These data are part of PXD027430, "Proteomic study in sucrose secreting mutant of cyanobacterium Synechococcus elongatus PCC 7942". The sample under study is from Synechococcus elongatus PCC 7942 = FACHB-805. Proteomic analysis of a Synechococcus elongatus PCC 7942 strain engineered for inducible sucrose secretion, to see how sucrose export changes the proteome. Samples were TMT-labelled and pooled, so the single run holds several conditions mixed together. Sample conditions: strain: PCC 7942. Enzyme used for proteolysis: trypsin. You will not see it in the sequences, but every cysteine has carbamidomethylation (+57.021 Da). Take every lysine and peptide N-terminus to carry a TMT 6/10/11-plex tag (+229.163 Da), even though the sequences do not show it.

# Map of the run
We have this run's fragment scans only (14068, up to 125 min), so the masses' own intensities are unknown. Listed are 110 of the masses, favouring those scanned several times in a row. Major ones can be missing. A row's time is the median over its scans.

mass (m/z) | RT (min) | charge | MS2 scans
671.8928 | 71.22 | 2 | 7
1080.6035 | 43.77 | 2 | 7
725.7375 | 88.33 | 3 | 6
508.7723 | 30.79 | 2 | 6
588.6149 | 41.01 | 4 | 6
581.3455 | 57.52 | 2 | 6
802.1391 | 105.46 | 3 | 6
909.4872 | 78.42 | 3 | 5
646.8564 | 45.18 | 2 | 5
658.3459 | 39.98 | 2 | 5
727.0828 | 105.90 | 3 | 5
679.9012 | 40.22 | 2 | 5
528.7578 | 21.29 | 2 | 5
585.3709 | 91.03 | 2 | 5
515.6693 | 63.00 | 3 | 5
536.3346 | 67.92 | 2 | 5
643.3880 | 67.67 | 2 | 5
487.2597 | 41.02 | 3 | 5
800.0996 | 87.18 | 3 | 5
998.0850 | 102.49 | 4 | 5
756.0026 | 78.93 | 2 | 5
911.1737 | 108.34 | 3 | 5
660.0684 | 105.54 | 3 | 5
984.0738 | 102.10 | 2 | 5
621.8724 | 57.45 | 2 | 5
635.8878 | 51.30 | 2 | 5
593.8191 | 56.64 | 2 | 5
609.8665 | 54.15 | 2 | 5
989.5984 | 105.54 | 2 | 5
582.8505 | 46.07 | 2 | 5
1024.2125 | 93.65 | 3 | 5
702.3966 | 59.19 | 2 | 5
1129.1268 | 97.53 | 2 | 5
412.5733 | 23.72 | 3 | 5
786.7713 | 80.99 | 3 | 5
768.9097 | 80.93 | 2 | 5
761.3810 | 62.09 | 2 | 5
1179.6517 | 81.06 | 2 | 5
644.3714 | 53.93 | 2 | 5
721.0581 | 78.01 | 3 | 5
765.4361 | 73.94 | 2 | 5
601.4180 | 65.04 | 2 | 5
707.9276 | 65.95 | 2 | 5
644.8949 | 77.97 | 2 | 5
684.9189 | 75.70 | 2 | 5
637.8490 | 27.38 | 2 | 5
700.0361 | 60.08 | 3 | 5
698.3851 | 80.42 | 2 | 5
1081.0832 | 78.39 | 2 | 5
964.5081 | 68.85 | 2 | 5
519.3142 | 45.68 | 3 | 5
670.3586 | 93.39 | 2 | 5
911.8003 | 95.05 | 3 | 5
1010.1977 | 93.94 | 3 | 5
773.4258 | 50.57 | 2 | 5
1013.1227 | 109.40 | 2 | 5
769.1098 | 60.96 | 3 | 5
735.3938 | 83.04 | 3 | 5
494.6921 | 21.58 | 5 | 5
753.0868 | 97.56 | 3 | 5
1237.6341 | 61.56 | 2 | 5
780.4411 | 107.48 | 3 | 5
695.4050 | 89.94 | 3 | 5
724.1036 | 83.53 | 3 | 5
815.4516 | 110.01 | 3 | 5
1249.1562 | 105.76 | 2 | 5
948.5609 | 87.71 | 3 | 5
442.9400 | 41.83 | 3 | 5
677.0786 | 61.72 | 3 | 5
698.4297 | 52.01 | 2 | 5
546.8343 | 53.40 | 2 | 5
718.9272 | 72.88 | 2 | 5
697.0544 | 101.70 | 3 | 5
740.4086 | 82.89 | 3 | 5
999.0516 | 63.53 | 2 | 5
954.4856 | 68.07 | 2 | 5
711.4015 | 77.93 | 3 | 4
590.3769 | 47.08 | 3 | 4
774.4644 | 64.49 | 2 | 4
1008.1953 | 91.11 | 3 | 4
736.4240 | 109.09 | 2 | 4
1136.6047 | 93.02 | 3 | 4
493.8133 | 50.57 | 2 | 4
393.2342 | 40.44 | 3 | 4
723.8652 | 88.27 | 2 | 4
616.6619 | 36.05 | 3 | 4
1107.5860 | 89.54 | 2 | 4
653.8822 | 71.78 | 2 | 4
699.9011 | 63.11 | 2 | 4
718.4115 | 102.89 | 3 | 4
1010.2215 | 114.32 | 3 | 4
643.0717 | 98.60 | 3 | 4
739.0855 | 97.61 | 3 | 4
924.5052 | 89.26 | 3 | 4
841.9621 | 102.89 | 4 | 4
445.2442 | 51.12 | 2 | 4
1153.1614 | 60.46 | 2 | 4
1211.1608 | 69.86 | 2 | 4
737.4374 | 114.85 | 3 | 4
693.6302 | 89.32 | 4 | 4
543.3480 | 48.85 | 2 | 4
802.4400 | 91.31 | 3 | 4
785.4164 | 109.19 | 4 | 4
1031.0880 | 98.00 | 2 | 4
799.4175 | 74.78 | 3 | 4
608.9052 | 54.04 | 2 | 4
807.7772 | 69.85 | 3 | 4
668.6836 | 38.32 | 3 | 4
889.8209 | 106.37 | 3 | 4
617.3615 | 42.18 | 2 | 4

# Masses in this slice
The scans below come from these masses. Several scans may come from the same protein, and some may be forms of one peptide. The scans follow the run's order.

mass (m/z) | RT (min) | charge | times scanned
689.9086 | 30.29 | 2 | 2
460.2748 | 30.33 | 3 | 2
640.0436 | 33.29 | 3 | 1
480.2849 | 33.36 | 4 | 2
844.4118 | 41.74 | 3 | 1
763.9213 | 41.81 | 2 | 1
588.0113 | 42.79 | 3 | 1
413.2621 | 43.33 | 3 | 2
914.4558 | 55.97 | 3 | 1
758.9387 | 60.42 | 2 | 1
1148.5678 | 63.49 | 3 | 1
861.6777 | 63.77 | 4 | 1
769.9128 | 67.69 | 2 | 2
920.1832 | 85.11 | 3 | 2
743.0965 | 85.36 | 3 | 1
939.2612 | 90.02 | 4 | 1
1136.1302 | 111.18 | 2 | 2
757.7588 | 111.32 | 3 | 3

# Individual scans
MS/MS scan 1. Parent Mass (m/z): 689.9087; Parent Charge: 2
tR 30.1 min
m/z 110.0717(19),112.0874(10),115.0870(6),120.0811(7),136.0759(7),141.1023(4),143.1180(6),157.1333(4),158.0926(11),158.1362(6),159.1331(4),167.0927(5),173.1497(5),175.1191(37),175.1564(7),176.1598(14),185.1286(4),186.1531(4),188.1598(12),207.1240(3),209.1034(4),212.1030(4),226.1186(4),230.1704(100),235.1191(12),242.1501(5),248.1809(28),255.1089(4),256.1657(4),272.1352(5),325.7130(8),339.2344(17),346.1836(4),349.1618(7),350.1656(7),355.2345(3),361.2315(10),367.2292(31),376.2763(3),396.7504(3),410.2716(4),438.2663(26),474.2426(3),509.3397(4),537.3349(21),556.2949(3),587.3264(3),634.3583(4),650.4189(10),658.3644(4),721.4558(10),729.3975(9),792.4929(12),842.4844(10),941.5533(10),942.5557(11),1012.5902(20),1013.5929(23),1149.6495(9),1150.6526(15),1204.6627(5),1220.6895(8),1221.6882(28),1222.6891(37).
Annotation:
ion	m/z
y1	175.1191
y3	346.1836
y4	474.2426
y5	587.3264
y6	658.3644
y7	729.3975
y8	842.4844
y9	941.5533
y10	1012.5902
b1	367.2292
b2	438.2663
b3	537.3349
b4	650.4189
b5	721.4558
b5^2+	361.2315
b6	792.4929
b6^2+	396.7504
y1-NH3	158.0926
y2-NH3	272.1352
a1	339.2344
a2	410.2716
a3	509.3397
internal LAA	256.1657
internal AVLA	355.2345
Imm-H	110.0717
Imm-R-NH3	112.0874
intact tag	230.1704
y9 iso1	942.5557
y10 iso1	1013.5929
Best match: HAVLAALQGNR (almost certain, 99%)
Protein: RNA methyltransferase TrmH, group 3 (Synpcc7942_2119, Q31LC0)

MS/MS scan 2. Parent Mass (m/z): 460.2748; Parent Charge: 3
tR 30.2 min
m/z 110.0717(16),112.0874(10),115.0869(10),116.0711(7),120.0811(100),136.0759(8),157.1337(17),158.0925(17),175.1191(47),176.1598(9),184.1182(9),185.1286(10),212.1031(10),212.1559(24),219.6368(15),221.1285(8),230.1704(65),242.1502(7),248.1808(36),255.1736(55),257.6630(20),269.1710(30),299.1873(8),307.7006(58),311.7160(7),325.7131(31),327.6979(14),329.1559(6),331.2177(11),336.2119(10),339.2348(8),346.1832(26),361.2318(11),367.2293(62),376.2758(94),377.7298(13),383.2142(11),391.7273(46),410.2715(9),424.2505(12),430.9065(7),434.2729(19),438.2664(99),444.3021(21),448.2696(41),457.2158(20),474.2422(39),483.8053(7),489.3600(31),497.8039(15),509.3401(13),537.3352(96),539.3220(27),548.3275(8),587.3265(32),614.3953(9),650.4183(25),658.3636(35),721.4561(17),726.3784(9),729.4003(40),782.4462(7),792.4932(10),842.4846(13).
Same neutral mass as scan 1, in a different charge state and at about the same time. Shared peaks include scan 1's b6, y1, y3, y4, y5, y6, y7 and y8.
Annotation:
ion	m/z
y1	175.1191
y3	346.1832
y4	474.2422
y5	587.3265
y6	658.3636
y7	729.4003
y8	842.4846
b1	367.2293
b1^2+	184.1182
b2	438.2664
b2^2+	219.6368
b3	537.3352
b3^2+	269.1710
b4	650.4183
b4^2+	325.7131
b5	721.4561
b5^2+	361.2318
b6	792.4932
y1-NH3	158.0925
y3-NH3	329.1559
y4-NH3	457.2158
a1	339.2348
a2	410.2715
a3	509.3401
internal LA-CO	157.1337
internal LA	185.1286
internal LQ	242.1502
Imm-H	110.0717
Imm-R-NH3	112.0874
intact tag	230.1704
Best match: HAVLAALQGNR (almost certain, 99%)
Protein: RNA methyltransferase TrmH, group 3 (Synpcc7942_2119, Q31LC0)

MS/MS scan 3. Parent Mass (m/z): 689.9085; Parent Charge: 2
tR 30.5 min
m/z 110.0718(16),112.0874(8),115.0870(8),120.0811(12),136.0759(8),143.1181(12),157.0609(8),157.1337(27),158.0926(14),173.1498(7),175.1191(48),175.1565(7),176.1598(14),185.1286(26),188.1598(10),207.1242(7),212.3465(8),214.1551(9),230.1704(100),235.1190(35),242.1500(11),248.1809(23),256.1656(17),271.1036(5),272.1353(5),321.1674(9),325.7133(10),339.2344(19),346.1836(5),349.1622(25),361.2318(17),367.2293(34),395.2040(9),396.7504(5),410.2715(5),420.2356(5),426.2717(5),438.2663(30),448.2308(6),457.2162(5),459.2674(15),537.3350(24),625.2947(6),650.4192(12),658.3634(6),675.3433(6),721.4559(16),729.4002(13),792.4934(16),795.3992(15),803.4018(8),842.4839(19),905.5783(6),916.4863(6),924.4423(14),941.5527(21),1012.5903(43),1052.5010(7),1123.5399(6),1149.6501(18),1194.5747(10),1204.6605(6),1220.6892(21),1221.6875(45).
Same neutral mass as scan 2, at another charge and at about the same time. Recurring here: that scan's b5, b5^2+, b6, y1, y3, y6, y7 and y8.
Annotation:
ion	m/z
y1	175.1191
y3	346.1836
y6	658.3634
y7	729.4002
y8	842.4839
y9	941.5527
y10	1012.5903
b1	367.2293
b2	438.2663
b3	537.3350
b4	650.4192
b5	721.4559
b5^2+	361.2318
b6	792.4934
b6^2+	396.7504
b7	905.5783
y1-NH3	158.0926
y2-NH3	272.1353
y4-NH3	457.2162
a1	339.2344
a2	410.2715
internal LAA	256.1656
Imm-H	110.0718
Imm-R-NH3	112.0874
intact tag	230.1704
Best match: HAVLAALQGNR (almost certain, 99%)
Protein: RNA methyltransferase TrmH, group 3 (Synpcc7942_2119, Q31LC0)

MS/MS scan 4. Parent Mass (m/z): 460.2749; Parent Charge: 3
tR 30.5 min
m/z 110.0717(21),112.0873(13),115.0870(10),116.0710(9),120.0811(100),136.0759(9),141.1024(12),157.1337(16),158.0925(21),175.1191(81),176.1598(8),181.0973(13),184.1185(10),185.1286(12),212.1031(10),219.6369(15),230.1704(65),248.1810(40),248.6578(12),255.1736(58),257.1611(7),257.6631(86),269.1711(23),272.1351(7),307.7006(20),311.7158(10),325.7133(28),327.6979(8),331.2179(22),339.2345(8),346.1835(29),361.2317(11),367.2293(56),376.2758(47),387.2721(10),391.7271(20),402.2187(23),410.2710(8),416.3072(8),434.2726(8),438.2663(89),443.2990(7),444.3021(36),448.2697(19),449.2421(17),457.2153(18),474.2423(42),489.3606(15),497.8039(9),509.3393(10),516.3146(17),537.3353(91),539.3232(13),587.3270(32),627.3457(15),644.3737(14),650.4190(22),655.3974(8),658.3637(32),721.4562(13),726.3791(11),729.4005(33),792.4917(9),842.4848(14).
The same neutral mass as scan 1, in a different charge state and at about the same time. Shared peaks include that scan's b6, y1, y3, y4, y5, y6, y7 and y8.
Annotation:
ion	m/z
y1	175.1191
y3	346.1835
y4	474.2423
y5	587.3270
y6	658.3637
y7	729.4005
y8	842.4848
b1	367.2293
b1^2+	184.1185
b2	438.2663
b2^2+	219.6369
b3	537.3353
b3^2+	269.1711
b4	650.4190
b4^2+	325.7133
b5	721.4562
b5^2+	361.2317
b6	792.4917
y1-NH3	158.0925
y2-NH3	272.1351
y4-NH3	457.2153
a1	339.2345
a2	410.2710
a3	509.3393
internal LA-CO	157.1337
internal LA	185.1286
Imm-H	110.0717
Imm-R-NH3	112.0873
intact tag	230.1704
Best match: HAVLAALQGNR (almost certain, 99%)
Protein: RNA methyltransferase TrmH, group 3 (Synpcc7942_2119, Q31LC0)

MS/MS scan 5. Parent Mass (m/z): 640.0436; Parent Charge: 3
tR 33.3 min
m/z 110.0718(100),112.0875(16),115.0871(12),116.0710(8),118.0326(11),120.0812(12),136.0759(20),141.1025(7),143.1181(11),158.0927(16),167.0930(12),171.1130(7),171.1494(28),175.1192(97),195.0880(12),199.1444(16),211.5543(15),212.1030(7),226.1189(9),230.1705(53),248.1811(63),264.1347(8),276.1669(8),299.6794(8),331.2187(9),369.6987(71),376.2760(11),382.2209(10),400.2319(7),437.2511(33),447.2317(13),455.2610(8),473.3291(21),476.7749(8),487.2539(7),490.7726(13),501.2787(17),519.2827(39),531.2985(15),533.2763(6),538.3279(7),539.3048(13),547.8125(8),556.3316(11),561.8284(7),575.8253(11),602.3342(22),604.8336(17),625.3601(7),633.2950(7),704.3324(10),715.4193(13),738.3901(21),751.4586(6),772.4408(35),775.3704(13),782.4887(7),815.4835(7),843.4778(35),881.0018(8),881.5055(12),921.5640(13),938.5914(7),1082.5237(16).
Annotation:
ion	m/z
y1	175.1192
y4	556.3316
y8	938.5914
y9^2+	538.3279
b1	331.2187
b3	531.2985
b4	602.3342
b5	715.4193
b6	772.4408
b7	843.4778
b8^2+	490.7726
b9^2+	519.2827
b10^2+	575.8253
b11^2+	625.3601
y1-NH3	158.0927
y4-NH3	539.3048
y6-NH3	751.4586
y8-NH3	921.5640
a7	815.4835
internal LG-CO	143.1181
internal HG-CO	167.0930
internal LG	171.1130
internal HG	195.0880
internal PQ	226.1189
internal PQR	382.2209
Imm-H	110.0718
Imm-R-NH3	112.0875
intact tag	230.1705
Best match: TAEALGAHGLVIPQRR (almost certain, 99%)
Protein: RNA methyltransferase TrmH, group 3 (Synpcc7942_2119, Q31LC0)

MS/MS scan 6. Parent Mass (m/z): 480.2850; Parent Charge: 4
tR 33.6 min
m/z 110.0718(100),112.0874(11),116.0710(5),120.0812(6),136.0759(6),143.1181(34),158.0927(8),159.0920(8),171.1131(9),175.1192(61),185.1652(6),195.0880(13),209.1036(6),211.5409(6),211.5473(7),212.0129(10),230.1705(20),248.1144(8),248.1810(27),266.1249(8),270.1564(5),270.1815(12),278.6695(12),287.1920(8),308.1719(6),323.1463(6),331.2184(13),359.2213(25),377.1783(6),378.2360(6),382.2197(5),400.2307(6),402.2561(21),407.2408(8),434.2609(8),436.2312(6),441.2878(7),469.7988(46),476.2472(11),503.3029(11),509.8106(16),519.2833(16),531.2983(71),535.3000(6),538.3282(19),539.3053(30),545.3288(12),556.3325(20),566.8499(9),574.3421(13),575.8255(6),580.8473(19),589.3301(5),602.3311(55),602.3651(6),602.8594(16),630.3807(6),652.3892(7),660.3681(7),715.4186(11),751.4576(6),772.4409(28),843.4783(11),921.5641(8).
Same neutral mass as scan 5, at another charge and at about the same time. The peaks in common include scan 5's b5, b6, b7, b9^2+, b10^2+, y1, y4 and y9^2+.
Annotation:
ion	m/z
y1	175.1192
y4	556.3325
y4^2+	278.6695
y7^2+	441.2878
y8^2+	469.7988
y9^2+	538.3282
y9^3+	359.2213
b1	331.2184
b2	402.2561
b3	531.2983
b4	602.3311
b5	715.4186
b6	772.4409
b7	843.4783
b9^2+	519.2833
b10^2+	575.8255
y1-NH3	158.0927
y4-NH3	539.3053
y4-NH3^2+	270.1564
y5-NH3	652.3892
y6-NH3	751.4576
y8-NH3	921.5641
a3	503.3029
a4	574.3421
internal LG-CO	143.1181
internal LG	171.1131
internal HG	195.0880
internal AH	209.1036
internal GAH	266.1249
internal GLV	270.1815
internal HGL	308.1719
internal GAHG	323.1463
internal PQR	382.2197
internal HGLV	407.2408
Imm-H	110.0718
Imm-R-NH3	112.0874
intact tag	230.1705
Best match: TAEALGAHGLVIPQRR (almost certain, 99%)
Protein: RNA methyltransferase TrmH, group 3 (Synpcc7942_2119, Q31LC0)

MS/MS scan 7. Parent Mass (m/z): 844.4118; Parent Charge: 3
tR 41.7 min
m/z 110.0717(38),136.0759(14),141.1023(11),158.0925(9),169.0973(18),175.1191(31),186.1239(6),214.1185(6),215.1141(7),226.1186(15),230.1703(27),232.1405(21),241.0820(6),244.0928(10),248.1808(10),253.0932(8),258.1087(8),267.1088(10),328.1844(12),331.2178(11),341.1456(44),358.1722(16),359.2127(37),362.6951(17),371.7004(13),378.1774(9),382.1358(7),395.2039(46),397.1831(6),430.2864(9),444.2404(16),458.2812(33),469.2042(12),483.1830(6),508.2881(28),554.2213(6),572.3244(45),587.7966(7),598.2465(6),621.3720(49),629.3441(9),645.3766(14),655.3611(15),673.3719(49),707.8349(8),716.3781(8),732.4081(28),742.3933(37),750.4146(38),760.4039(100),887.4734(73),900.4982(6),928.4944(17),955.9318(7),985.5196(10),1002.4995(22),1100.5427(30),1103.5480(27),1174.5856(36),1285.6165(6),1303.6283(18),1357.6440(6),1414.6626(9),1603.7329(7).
Annotation:
ion	m/z
y1	175.1191
y2	232.1405
y3	395.2039
y4	508.2881
y5	621.3720
y6	750.4146
y7	887.4734
y7^2+	444.2404
y8	1002.4995
y9	1103.5480
y10	1174.5856
y10^2+	587.7966
y11	1303.6283
y14	1603.7329
b1	359.2127
b2	458.2812
b3	572.3244
b4	673.3719
b5	760.4039
b7	928.4944
b8	985.5196
b9	1100.5427
b11	1357.6440
b16^2+	955.9318
y1-NH3	158.0925
y2-NH3	215.1141
y3-NH3	378.1774
y6-H2O	732.4081
y11-H2O	1285.6165
y12-NH3	1414.6626
y12-NH3^2+	707.8349
b4-H2O	655.3611
b5-H2O	742.3933
a1	331.2178
a2	430.2864
a4	645.3766
a7	900.4982
internal PA-CO	141.1023
internal PA	169.0973
internal VN-CO	186.1239
internal VN	214.1185
internal PAG	226.1186
internal DQ	244.0928
internal DH	253.0932
internal QE	258.1087
internal HE	267.1088
internal PAGD	341.1456
internal DHE	382.1358
internal PAGDQ	469.2042
internal TDHE	483.1830
internal PAGDQE	598.2465
Imm-H	110.0717
Imm-Y	136.0759
intact tag	230.1703
Best match: EVNTSPAGDQEATDHELIYGR (almost certain, 99%)
Protein: RNA methyltransferase TrmH, group 3 (Synpcc7942_2119, Q31LC0)

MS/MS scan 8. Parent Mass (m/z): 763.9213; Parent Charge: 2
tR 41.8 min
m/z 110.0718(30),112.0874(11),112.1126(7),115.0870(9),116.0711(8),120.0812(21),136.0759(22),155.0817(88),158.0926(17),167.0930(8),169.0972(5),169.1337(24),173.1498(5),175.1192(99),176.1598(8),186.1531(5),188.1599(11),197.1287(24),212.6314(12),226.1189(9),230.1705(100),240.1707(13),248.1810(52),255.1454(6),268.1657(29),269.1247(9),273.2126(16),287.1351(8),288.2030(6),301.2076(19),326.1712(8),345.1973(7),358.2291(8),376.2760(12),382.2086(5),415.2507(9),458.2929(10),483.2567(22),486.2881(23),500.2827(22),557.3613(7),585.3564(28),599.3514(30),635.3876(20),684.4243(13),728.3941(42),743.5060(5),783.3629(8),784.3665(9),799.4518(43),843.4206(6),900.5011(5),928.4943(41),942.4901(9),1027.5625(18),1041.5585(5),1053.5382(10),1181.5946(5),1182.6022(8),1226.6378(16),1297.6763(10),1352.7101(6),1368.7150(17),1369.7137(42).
Annotation:
ion	m/z
y1	175.1192
y4	500.2827
y5	599.3514
y6	728.3941
y7	843.4206
y8	942.4901
y9	1041.5585
y12	1226.6378
b1	301.2076
b2	358.2291
b3	415.2507
b4	486.2881
b5	585.3564
b6	684.4243
b7	799.4518
b8	928.4943
b9	1027.5625
y1-NH3	158.0926
y2-NH3	287.1351
y4-NH3	483.2567
a1	273.2126
a4	458.2929
a5	557.3613
a8	900.5011
internal VP-CO	169.1337
internal VP	197.1287
internal EVP	326.1712
Imm-R-NH3	112.0874
intact tag	230.1705
Best match: AGGAVVDEVPVER (almost certain, 99%)
Protein: RNA methyltransferase TrmH, group 3 (Synpcc7942_2119, Q31LC0)

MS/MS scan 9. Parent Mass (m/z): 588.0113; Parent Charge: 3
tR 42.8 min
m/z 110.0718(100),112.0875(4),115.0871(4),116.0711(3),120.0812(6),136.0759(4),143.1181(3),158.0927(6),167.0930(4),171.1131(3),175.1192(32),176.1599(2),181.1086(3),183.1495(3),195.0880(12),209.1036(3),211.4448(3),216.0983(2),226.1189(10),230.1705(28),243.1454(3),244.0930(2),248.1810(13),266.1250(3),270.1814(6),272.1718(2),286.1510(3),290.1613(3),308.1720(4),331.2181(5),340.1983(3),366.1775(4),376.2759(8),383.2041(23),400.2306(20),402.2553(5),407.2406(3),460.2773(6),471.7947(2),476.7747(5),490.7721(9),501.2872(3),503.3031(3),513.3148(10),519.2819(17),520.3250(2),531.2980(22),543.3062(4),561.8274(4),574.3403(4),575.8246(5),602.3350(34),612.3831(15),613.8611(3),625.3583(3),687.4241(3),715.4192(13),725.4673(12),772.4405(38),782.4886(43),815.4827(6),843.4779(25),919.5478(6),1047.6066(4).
Compared with scan 5, this peptide measures about 156.10 Da lighter. Recurring here: that scan's b5, b6, b7, b8^2+, b9^2+, b10^2+, b11^2+ and y1. Moved by the same mass, divided by the ion's charge: scan 5's y4 to 400.2306 (y3 here), y8 to 782.4886 (y7 here), y9^2+ to 460.2773 (y8^2+ here).
Annotation:
ion	m/z
y1	175.1192
y3	400.2306
y4	513.3148
y5	612.3831
y6	725.4673
y7	782.4886
y8	919.5478
y8^2+	460.2773
y10	1047.6066
b1	331.2181
b2	402.2553
b3	531.2980
b4	602.3350
b5	715.4192
b6	772.4405
b7	843.4779
b8^2+	490.7721
b9^2+	519.2819
b10^2+	575.8246
b11^2+	625.3583
y1-NH3	158.0927
y2-NH3	286.1510
y3-NH3	383.2041
a3	503.3031
a4	574.3403
a5	687.4241
a7	815.4827
internal LG-CO	143.1181
internal HG-CO	167.0930
internal LG	171.1131
internal AH-CO	181.1086
internal HG	195.0880
internal AH	209.1036
internal PQ	226.1189
internal GAH	266.1250
internal GLV	270.1814
internal HGL	308.1720
internal HGLV	407.2406
Imm-H	110.0718
Imm-R-NH3	112.0875
intact tag	230.1705
Best match: TAEALGAHGLVIPQR (almost certain, 99%)
Protein: RNA methyltransferase TrmH, group 3 (Synpcc7942_2119, Q31LC0)

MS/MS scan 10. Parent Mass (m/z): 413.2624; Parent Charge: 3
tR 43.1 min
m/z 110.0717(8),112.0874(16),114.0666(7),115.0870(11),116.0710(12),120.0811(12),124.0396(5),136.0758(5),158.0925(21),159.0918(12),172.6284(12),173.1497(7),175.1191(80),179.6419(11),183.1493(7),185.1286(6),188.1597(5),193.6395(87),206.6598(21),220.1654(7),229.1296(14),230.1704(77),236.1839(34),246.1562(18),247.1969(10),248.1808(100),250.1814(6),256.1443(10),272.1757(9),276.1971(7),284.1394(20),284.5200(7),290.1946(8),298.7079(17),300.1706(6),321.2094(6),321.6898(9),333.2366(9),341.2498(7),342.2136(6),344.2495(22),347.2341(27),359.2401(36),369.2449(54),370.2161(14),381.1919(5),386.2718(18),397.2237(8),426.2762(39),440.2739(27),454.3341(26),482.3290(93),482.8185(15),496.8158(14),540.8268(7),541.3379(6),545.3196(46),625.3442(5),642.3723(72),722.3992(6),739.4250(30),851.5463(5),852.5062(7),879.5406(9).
Annotation:
ion	m/z
y1	175.1191
y2	246.1562
y3	359.2401
y4	545.3196
y5	642.3723
y5^2+	321.6898
y6	739.4250
y6^2+	370.2161
y7	852.5062
b1	386.2718
b1^2+	193.6395
b2^2+	250.1814
b3^2+	298.7079
b4^2+	347.2341
b5	879.5406
b5^2+	440.2739
b6^2+	496.8158
y1-NH3	158.0925
y2-NH3	229.1296
y3-NH3	342.2136
y5-NH3	625.3442
y6-NH3	722.3992
b2-NH3	482.3290
b3-NH3^2+	290.1946
a5	851.5463
internal LA	185.1286
internal PW-CO	256.1443
internal WL-CO	272.1757
internal PW	284.1394
internal WL	300.1706
internal PPW	381.1919
internal PWL	397.2237
Imm-R-NH3	112.0874
Imm-W	159.0918
intact tag	230.1704
Best match: RLPPWLAR (almost certain, 99%)
Protein: Cbb3-type cytochrome oxidase subunit 1-like (Synpcc7942_0202, Q31RT5)

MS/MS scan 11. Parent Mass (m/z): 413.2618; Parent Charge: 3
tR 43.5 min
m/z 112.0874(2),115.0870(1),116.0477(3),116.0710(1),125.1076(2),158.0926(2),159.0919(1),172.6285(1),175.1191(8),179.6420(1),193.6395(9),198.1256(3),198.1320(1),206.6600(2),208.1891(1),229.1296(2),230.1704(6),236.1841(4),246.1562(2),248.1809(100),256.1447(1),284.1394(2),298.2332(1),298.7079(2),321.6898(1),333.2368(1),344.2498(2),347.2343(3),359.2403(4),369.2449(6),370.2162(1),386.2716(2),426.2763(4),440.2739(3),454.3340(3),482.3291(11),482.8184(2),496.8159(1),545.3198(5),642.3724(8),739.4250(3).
Same precursor as scan 10 and at about the same time. Shared peaks include scan 10's y1, y2, y3, y4, y5, y5^2+, y6 and y6^2+.
Annotation:
ion	m/z
y1	175.1191
y2	246.1562
y3	359.2403
y4	545.3198
y5	642.3724
y5^2+	321.6898
y6	739.4250
y6^2+	370.2162
b1	386.2716
b1^2+	193.6395
b3^2+	298.7079
b4^2+	347.2343
b5^2+	440.2739
b6^2+	496.8159
y1-NH3	158.0926
y2-NH3	229.1296
b2-NH3	482.3291
Imm-R-NH3	112.0874
Imm-W	159.0919
intact tag	230.1704
Best match: RLPPWLAR (almost certain, 99%)
Protein: Cbb3-type cytochrome oxidase subunit 1-like (Synpcc7942_0202, Q31RT5)

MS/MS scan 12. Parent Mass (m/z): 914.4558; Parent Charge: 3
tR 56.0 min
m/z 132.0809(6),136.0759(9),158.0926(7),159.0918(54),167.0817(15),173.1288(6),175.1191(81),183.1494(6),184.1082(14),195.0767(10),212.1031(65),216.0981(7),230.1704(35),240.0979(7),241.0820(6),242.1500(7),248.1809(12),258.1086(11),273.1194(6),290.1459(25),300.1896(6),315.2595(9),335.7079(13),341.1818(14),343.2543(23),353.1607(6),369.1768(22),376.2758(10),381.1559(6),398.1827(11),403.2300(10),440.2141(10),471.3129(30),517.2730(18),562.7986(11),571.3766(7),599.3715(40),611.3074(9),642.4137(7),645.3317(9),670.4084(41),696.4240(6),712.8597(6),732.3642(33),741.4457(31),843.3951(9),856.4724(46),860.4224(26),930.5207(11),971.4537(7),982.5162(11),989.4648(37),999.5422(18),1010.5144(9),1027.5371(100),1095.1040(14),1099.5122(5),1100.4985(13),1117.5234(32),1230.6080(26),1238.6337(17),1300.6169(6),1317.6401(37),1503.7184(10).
Annotation:
ion	m/z
y1	175.1191
y2	290.1459
y3	403.2300
y4	517.2730
y5	645.3317
y6	732.3642
y7	860.4224
y8	989.4648
y9	1117.5234
y10	1230.6080
y11	1317.6401
y12	1503.7184
b1	343.2543
b2	471.3129
b3	599.3715
b4	670.4084
b5	741.4457
b6	856.4724
b8	1027.5371
b10	1238.6337
y1-NH3	158.0926
y2-NH3	273.1194
y7-NH3	843.3951
y8-H2O	971.4537
y9-H2O	1099.5122
y9-NH3	1100.4985
y11-NH3	1300.6169
b8-NH3	1010.5144
a1	315.2595
a3	571.3766
a4	642.4137
a8	999.5422
internal NP-CO	184.1082
internal NP	212.1031
internal QS	216.0981
internal QE-H2O	240.0979
internal LQ	242.1500
internal QE	258.1086
internal PNW	398.1827
Imm-W	159.0918
intact tag	230.1704
Best match: LQQAADGNPNWSLQEQSQNIDR (almost certain, 99%)
Protein: DUF4148 domain-containing protein (Synpcc7942_2608, Q31JY1)

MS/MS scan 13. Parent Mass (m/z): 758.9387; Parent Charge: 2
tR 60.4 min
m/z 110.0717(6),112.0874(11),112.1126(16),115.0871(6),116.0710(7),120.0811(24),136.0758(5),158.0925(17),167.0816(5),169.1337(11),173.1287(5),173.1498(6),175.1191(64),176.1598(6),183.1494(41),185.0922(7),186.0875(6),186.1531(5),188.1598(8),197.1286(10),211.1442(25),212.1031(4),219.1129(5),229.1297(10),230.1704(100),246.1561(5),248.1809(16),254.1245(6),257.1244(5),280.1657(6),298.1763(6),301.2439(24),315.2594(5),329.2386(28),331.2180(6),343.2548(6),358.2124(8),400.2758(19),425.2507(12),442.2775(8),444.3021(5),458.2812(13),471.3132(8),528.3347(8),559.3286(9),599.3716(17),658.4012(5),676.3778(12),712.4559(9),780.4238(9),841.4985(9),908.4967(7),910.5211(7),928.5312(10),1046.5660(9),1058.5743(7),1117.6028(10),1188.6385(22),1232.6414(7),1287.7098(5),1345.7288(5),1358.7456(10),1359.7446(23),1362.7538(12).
Annotation:
ion	m/z
y1	175.1191
y2	246.1561
y4	442.2775
y6	676.3778
y10	1046.5660
y11	1117.6028
y12	1188.6385
b1	329.2386
b2	400.2758
b3	471.3132
b4	528.3347
b5	599.3716
b6	712.4559
b7	841.4985
b8	928.5312
y1-NH3	158.0925
y2-NH3	229.1297
y4-NH3	425.2507
b8-H2O	910.5211
a1	301.2439
internal PV-CO	169.1337
internal PV	197.1286
Imm-R-NH3	112.0874
Imm-F	120.0811
intact tag	230.1704
Best match: VAAGALESFPVAR (almost certain, 99%)
Protein: RNA methyltransferase TrmH, group 3 (Synpcc7942_2119, Q31LC0)

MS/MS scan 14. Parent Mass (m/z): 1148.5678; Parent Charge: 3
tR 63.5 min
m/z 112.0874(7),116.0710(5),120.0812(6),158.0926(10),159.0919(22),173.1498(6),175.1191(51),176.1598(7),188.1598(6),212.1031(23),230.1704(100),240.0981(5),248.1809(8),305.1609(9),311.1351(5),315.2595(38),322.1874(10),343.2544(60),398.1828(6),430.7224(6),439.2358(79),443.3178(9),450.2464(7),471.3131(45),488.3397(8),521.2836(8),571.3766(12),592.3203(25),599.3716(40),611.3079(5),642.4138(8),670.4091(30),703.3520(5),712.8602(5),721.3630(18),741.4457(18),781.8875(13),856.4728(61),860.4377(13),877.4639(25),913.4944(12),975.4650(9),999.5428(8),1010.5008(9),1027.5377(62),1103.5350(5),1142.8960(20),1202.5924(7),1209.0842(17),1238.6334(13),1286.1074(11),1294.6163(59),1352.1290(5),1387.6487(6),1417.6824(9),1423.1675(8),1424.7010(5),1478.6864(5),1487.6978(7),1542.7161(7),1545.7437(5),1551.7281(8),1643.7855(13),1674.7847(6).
Against scan 12, this peptide measures about 702.34 Da heavier. Recurring here: scan 12's b2, b3, b4, b5, b6, b8, b10 and y1.
Annotation:
ion	m/z
y1	175.1191
y2	322.1874
y3	450.2464
y4	521.2836
y5	592.3203
y6	721.3630
y7	877.4639
y7^2+	439.2358
y13^2+	781.8875
y17^2+	1010.5008
y18^2+	1103.5350
y20^2+	1209.0842
y22^2+	1294.6163
y23^2+	1352.1290
y24^2+	1387.6487
y25^2+	1423.1675
b1	343.2544
b2	471.3131
b3	599.3716
b4	670.4091
b5	741.4457
b6	856.4728
b7	913.4944
b8	1027.5377
b10	1238.6334
b11	1424.7010
y1-NH3	158.0926
y2-NH3	305.1609
y6-H2O	703.3520
y7-NH3	860.4377
y7-NH3^2+	430.7224
y8-NH3	975.4650
y10-NH3	1202.5924
y12-NH3	1417.6824
y13-NH3	1545.7437
y14-NH3	1674.7847
y22-NH3^2+	1286.1074
y26-NH3^2+	1478.6864
y27-NH3^2+	1542.7161
a1	315.2595
a2	443.3178
a3	571.3766
a4	642.4138
a8	999.5428
precursor-NH3^3+	1142.8960
internal NP	212.1031
internal PNW	398.1828
Imm-R-NH3	112.0874
Imm-F	120.0812
Imm-W	159.0919
intact tag	230.1704
Best match: LQQAADGNPNWSLQEQSQNIDREAAQFR (almost certain, 99%)
Protein: DUF4148 domain-containing protein (Synpcc7942_2608, Q31JY1)

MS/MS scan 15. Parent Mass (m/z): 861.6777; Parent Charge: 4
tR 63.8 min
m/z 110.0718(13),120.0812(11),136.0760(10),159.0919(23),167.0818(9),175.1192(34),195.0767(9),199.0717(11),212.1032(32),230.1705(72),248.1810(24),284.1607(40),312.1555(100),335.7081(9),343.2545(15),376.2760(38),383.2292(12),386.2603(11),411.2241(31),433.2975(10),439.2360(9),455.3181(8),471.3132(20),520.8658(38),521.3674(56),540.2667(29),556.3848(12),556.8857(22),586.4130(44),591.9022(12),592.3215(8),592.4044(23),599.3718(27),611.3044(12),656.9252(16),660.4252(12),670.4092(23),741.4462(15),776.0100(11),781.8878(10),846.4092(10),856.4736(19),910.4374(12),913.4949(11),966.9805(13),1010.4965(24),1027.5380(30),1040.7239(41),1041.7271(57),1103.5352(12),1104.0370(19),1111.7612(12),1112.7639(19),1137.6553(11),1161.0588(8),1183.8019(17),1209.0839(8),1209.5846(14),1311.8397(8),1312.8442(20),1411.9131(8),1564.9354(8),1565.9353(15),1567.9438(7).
Same neutral mass as scan 14, at another charge and at about the same time. The peaks in common include scan 14's b8, y1, y5, y7^2+, y13^2+, y17^2+, y18^2+ and y20^2+.
Annotation:
ion	m/z
y1	175.1192
y5	592.3215
y7^2+	439.2360
y13^2+	781.8878
y14^2+	846.4092
y15^2+	910.4374
y16^2+	966.9805
y17^2+	1010.4965
y18^2+	1103.5352
y20^2+	1209.0839
b1	343.2545
b2	471.3132
b3	599.3718
b4	670.4092
b5	741.4462
b6	856.4736
b7	913.4949
b8	1027.5380
Imm-F	120.0812
Imm-W	159.0919
intact tag	230.1705
y18^2+ iso1	1104.0370
y20^2+ iso1	1209.5846
Best match: LQQAADGNPNWSLQEQSQNIDREAAQFR (almost certain, 99%)
Protein: DUF4148 domain-containing protein (Synpcc7942_2608, Q31JY1)

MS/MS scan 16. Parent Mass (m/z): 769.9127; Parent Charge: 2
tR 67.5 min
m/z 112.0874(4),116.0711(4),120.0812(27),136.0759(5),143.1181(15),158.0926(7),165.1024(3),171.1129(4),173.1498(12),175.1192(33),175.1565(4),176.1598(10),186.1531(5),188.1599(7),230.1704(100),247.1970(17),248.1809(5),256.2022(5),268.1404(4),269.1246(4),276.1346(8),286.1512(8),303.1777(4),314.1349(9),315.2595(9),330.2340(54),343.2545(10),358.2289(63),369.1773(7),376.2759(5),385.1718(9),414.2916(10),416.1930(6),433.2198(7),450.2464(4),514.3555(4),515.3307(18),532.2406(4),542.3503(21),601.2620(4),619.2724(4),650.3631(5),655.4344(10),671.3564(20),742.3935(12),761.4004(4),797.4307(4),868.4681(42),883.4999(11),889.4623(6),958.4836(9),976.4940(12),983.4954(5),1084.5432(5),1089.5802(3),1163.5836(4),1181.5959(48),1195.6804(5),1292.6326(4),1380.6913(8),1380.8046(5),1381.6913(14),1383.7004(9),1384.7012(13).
Annotation:
ion	m/z
y1	175.1192
y2	303.1777
y3	450.2464
y5	650.3631
y6	797.4307
y7	868.4681
y8	983.4954
y9	1084.5432
y10	1181.5959
b1	358.2289
b4	671.3564
b5	742.3935
b6	889.4623
b7	976.4940
b8	1089.5802
y1-NH3	158.0926
y2-NH3	286.1512
y3-NH3	433.2198
y10-H2O	1163.5836
b7-H2O	958.4836
a1	330.2340
precursor-NH3^2+	761.4004
internal FQ	276.1346
internal PTD	314.1349
internal PTDA	385.1718
internal PTDAF	532.2406
internal PTDAFS	619.2724
Imm-R-NH3	112.0874
Imm-F	120.0812
intact tag	230.1704
Best match: QPTDAFSIFQR (almost certain, 99%)
Protein: DUF4148 domain-containing protein (Synpcc7942_2608, Q31JY1)
Another precursor seems to contribute: IAQIPVGDALVGR [z=2] - b2 414.2916, y5 515.3307, b3 542.3503, b4 655.4344, y9 883.4999, y12 1195.6804

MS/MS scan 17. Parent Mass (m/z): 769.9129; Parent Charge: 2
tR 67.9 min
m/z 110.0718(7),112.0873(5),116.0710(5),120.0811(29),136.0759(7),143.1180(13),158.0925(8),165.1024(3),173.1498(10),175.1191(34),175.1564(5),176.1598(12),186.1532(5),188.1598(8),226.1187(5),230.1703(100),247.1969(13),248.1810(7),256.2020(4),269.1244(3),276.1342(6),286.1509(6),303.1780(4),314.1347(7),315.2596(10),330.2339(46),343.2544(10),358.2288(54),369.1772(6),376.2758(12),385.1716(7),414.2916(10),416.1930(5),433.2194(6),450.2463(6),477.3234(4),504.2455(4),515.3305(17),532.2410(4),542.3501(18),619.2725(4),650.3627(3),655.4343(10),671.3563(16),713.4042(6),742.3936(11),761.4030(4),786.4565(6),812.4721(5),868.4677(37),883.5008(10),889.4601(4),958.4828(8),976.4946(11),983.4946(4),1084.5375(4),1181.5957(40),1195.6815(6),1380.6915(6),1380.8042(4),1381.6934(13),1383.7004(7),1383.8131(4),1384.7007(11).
Same precursor as scan 16 and at about the same time. The peaks in common include scan 16's y1, y2, y3, y5, y7, y8, y9 and y10.
Annotation:
ion	m/z
y1	175.1191
y2	303.1780
y3	450.2463
y5	650.3627
y7	868.4677
y8	983.4946
y9	1084.5375
y10	1181.5957
b1	358.2288
b4	671.3563
b5	742.3936
b6	889.4601
b7	976.4946
y1-NH3	158.0925
y2-NH3	286.1509
y3-NH3	433.2194
b7-H2O	958.4828
a1	330.2339
precursor-NH3^2+	761.4030
internal FQ	276.1342
internal PTD	314.1347
internal PTDA	385.1716
internal PTDAF	532.2410
internal PTDAFS	619.2725
Imm-R-NH3	112.0873
Imm-F	120.0811
intact tag	230.1703
Best match: QPTDAFSIFQR (almost certain, 99%)
Protein: DUF4148 domain-containing protein (Synpcc7942_2608, Q31JY1)
Another precursor seems to contribute: IAQIPVGDALVGR [z=2] - b2 414.2916, y5 515.3305, b3 542.3501, b4 655.4343, y9 883.5008, y12 1195.6815

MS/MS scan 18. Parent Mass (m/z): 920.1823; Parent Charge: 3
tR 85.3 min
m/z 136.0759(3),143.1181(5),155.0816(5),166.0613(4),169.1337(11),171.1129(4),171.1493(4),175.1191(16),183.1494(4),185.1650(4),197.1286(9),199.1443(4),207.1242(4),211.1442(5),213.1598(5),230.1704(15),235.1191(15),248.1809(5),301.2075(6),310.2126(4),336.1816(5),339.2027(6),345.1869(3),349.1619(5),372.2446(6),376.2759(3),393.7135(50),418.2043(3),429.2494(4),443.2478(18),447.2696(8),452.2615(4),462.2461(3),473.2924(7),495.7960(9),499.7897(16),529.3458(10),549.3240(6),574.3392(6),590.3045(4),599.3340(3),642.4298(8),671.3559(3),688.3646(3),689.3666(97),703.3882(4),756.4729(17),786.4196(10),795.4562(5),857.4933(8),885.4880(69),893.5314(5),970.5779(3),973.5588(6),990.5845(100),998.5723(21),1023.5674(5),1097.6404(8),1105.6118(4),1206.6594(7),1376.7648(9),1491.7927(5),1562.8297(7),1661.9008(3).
Annotation:
ion	m/z
y1	175.1191
y5	529.3458
y6	642.4298
y7	756.4729
y8	893.5314
y8^2+	447.2696
y9	990.5845
y9^2+	495.7960
y10	1105.6118
y11	1206.6594
y13	1376.7648
y14	1491.7927
y15	1562.8297
y16	1661.9008
b1	301.2075
b2	372.2446
b3	473.2924
b4	574.3392
b5	689.3666
b6	786.4196
b7	885.4880
b8	998.5723
b9	1097.6404
y9-NH3	973.5588
b5-H2O	671.3559
a7	857.4933
a8	970.5779
internal VA-CO	143.1181
internal PV-CO	169.1337
internal VA	171.1129
internal VV-CO	171.1493
internal VI-CO	185.1650
internal PV	197.1286
internal VV	199.1443
internal PH-CO	207.1242
internal VI	213.1598
internal PH	235.1191
internal PVI	310.2126
internal PHN	349.1619
internal PHNL	462.2461
internal PHNLGA	590.3045
intact tag	230.1704
Best match: AATTDPVIVVADGITDPHNLGAIIR (almost certain, 99%)
Protein: RNA methyltransferase TrmH, group 3 (Synpcc7942_2119, Q31LC0)

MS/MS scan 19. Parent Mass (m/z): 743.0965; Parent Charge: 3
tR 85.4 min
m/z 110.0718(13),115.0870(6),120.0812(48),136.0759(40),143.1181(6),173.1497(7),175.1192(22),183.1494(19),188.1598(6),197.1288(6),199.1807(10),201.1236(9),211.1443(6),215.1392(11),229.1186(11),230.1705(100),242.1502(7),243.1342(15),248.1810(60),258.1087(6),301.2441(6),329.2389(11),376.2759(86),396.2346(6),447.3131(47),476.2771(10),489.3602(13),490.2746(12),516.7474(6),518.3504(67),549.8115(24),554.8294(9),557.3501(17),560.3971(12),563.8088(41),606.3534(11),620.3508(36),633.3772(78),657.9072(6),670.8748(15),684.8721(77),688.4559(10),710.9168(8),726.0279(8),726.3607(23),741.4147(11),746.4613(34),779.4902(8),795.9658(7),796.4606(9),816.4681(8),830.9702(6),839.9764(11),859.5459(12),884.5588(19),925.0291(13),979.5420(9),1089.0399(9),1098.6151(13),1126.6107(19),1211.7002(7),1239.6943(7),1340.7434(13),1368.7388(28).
Annotation:
ion	m/z
y1	376.2759
y2	447.3131
y3	518.3504
y4	633.3772
y5	746.4613
y6	859.5459
b4^2+	396.2346
b6	979.5420
b6^2+	490.2746
b7	1126.6107
b7^2+	563.8088
b8	1239.6943
b8^2+	620.3508
b9	1368.7388
b9^2+	684.8721
b10^2+	741.4147
a7	1098.6151
a8	1211.7002
a9	1340.7434
internal ID-CO	201.1236
internal LE-CO	215.1392
internal ID	229.1186
internal LE	243.1342
internal DAA	258.1087
Imm-F	120.0812
Imm-Y	136.0759
intact tag	230.1705
Best match: LRYESTFLELIDAAK (almost certain, 99%)
Protein: RNA methyltransferase TrmH, group 3 (Synpcc7942_2119, Q31LC0)

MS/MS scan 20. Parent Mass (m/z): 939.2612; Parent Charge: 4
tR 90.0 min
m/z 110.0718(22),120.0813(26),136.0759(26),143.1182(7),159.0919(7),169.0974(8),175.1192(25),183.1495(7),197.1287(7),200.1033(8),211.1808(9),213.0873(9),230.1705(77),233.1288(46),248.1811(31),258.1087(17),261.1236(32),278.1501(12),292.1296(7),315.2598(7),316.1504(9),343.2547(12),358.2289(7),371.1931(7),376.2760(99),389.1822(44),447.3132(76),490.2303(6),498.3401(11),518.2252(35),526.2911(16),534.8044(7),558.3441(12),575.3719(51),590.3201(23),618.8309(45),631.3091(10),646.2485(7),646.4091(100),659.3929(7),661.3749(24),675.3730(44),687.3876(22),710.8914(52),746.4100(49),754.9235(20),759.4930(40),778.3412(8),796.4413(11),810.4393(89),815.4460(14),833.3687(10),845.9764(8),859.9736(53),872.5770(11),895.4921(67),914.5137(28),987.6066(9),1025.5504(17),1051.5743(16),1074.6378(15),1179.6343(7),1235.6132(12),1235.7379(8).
Annotation:
ion	m/z
y1	376.2760
y2	447.3132
y3	575.3719
y4	646.4091
y5	759.4930
y6	872.5770
y7	987.6066
y8	1074.6378
b1	358.2289
b4	687.3876
b6	815.4460
b7	914.5137
b8	1051.5743
b8^2+	526.2911
b9	1179.6343
b9^2+	590.3201
b10^2+	618.8309
b11^2+	675.3730
b12^2+	710.8914
b13^2+	746.4100
b14^2+	810.4393
b15^2+	859.9736
b16^2+	895.4921
b18^2+	1025.5504
y3-NH3	558.3441
a4	659.3929
internal AP	169.0974
internal AQ	200.1033
internal PY-CO	233.1288
internal QE	258.1087
internal PY	261.1236
internal YQ	292.1296
internal LSD	316.1504
internal QEL	371.1931
internal PYQ	389.1822
internal PYQE	518.2252
internal PYQEL	631.3091
internal PYPYQE	778.3412
Imm-H	110.0718
Imm-Y	136.0759
intact tag	230.1705
Best match: QLTDGAVHQGIAAQVAPYPYQELSDLIAQAK (almost certain, 99%)
Protein: RNA methyltransferase TrmH, group 3 (Synpcc7942_2119, Q31LC0)

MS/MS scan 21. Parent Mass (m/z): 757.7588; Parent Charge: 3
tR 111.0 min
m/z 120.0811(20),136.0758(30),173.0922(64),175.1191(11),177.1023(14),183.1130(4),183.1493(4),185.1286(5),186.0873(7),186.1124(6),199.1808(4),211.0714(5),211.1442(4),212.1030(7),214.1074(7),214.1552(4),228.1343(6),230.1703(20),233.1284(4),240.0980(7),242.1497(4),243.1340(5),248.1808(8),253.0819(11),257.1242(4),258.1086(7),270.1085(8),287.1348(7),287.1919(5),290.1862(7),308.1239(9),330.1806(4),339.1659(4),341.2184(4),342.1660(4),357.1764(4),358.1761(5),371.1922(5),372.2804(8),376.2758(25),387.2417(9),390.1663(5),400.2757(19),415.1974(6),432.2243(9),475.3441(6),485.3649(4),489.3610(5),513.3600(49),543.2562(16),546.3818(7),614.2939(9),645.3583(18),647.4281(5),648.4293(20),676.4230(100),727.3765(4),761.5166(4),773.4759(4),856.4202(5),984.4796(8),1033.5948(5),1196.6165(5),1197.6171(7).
Annotation:
ion	m/z
y2	173.0922
y3	287.1348
b1	287.1919
b2	400.2757
b3	513.3600
b4	676.4230
b5	773.4759
b7	1033.5948
y3-NH3	270.1085
a2	372.2804
a3	485.3649
a4	648.4293
internal AL	185.1286
internal GQ	186.0873
internal NP	212.1030
internal QV	228.1343
internal EQ-H2O	240.0980
internal LE	243.1340
internal GQA	257.1242
internal EQ	258.1086
internal EQV-H2O	339.1659
internal QVL	341.2184
internal EQV	357.1764
internal YPP	358.1761
internal LEQ	371.1922
internal PPYG	415.1974
internal PPYGQ	543.2562
internal PPYGQA	614.2939
Imm-Y	136.0758
intact tag	230.1703
Best match: GILYPPYGQALEQVLINPG (highly likely, 90%)
Protein: Methylthioribose-1-phosphate isomerase (mtnA, Q31LP7)

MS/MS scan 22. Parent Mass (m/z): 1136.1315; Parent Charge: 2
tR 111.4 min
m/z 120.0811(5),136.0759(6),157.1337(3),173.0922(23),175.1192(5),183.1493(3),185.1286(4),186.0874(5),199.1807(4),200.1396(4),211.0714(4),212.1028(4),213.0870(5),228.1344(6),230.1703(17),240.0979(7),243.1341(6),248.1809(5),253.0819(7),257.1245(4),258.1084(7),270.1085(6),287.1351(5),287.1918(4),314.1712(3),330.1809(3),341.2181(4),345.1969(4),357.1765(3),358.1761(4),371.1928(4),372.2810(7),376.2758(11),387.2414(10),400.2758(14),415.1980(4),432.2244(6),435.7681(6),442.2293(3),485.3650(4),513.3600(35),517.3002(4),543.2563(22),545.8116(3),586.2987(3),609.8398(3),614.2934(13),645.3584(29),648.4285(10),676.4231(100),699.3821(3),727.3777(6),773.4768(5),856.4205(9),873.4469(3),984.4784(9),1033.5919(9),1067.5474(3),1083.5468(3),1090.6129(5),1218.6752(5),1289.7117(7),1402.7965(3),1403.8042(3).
Same neutral mass as scan 21, at another charge and at about the same time. Recurring here: scan 21's b1, b2, b3, b4, b5, b7, y2 and y3.
Annotation:
ion	m/z
y2	173.0922
y3	287.1351
b1	287.1918
b2	400.2758
b3	513.3600
b4	676.4231
b5	773.4768
b7	1033.5919
b8	1090.6129
b9	1218.6752
b10	1289.7117
b11	1402.7965
y3-NH3	270.1085
a2	372.2810
a3	485.3650
a4	648.4285
internal AL-CO	157.1337
internal AL	185.1286
internal GQ	186.0874
internal QV-CO	200.1396
internal NP	212.1028
internal QV	228.1344
internal EQ-H2O	240.0979
internal LE	243.1341
internal GQA	257.1245
internal EQ	258.1084
internal ALE	314.1712
internal QVL	341.2181
internal EQV	357.1765
internal YPP	358.1761
internal LEQ	371.1928
internal PPYG	415.1980
internal QALE	442.2293
internal PPYGQ	543.2563
internal PPYGQA	614.2934
Imm-Y	136.0759
intact tag	230.1703
b11 iso1	1403.8042
Best match: GILYPPYGQALEQVLINPG (almost certain, 99%)
Protein: Methylthioribose-1-phosphate isomerase (mtnA, Q31LP7)

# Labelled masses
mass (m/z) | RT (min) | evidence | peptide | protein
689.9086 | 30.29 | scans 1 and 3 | HAVLAALQGNR | RNA methyltransferase TrmH, group 3 (Q31LC0)
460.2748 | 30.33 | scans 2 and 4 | HAVLAALQGNR | RNA methyltransferase TrmH, group 3 (Q31LC0)
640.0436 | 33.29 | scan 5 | TAEALGAHGLVIPQRR | RNA methyltransferase TrmH, group 3 (Q31LC0)
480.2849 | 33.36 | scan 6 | TAEALGAHGLVIPQRR | RNA methyltransferase TrmH, group 3 (Q31LC0)
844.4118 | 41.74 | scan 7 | EVNTSPAGDQEATDHELIYGR | RNA methyltransferase TrmH, group 3 (Q31LC0)
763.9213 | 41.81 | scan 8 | AGGAVVDEVPVER | RNA methyltransferase TrmH, group 3 (Q31LC0)
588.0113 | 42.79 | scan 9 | TAEALGAHGLVIPQR | RNA methyltransferase TrmH, group 3 (Q31LC0)
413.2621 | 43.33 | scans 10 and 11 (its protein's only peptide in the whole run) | RLPPWLAR | Cbb3-type cytochrome oxidase subunit 1-like (Q31RT5) (rests on one peptide)
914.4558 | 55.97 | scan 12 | LQQAADGNPNWSLQEQSQNIDR | DUF4148 domain-containing protein (Q31JY1)
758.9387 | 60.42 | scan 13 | VAAGALESFPVAR | RNA methyltransferase TrmH, group 3 (Q31LC0)
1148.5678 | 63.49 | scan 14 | LQQAADGNPNWSLQEQSQNIDREAAQFR | DUF4148 domain-containing protein (Q31JY1)
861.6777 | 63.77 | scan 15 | LQQAADGNPNWSLQEQSQNIDREAAQFR | DUF4148 domain-containing protein (Q31JY1)
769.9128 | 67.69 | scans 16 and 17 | QPTDAFSIFQR | DUF4148 domain-containing protein (Q31JY1)
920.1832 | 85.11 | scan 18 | AATTDPVIVVADGITDPHNLGAIIR | RNA methyltransferase TrmH, group 3 (Q31LC0)
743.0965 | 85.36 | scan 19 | LRYESTFLELIDAAK | RNA methyltransferase TrmH, group 3 (Q31LC0)
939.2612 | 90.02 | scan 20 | QLTDGAVHQGIAAQVAPYPYQELSDLIAQAK | RNA methyltransferase TrmH, group 3 (Q31LC0)
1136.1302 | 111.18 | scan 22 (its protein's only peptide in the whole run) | GILYPPYGQALEQVLINPG | mtnA (rests on one peptide)
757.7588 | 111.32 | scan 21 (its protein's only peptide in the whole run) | GILYPPYGQALEQVLINPG | mtnA (rests on one peptide)

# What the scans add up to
- Scans 1, 2, 3, 4, 5, 6, 7, 8, 9, 13, 18, 19 and 20: 9 peptides of RNA methyltransferase TrmH, group 3 (Synpcc7942_2119, Q31LC0). These scans cover residues 227-258, 269-296, 299-370 and 381-393 of its 519 residues.
- Scans 12, 14, 15, 16 and 17: 3 peptides of DUF4148 domain-containing protein (Synpcc7942_2608, Q31JY1). These scans cover residues 48-86 of its 106 residues.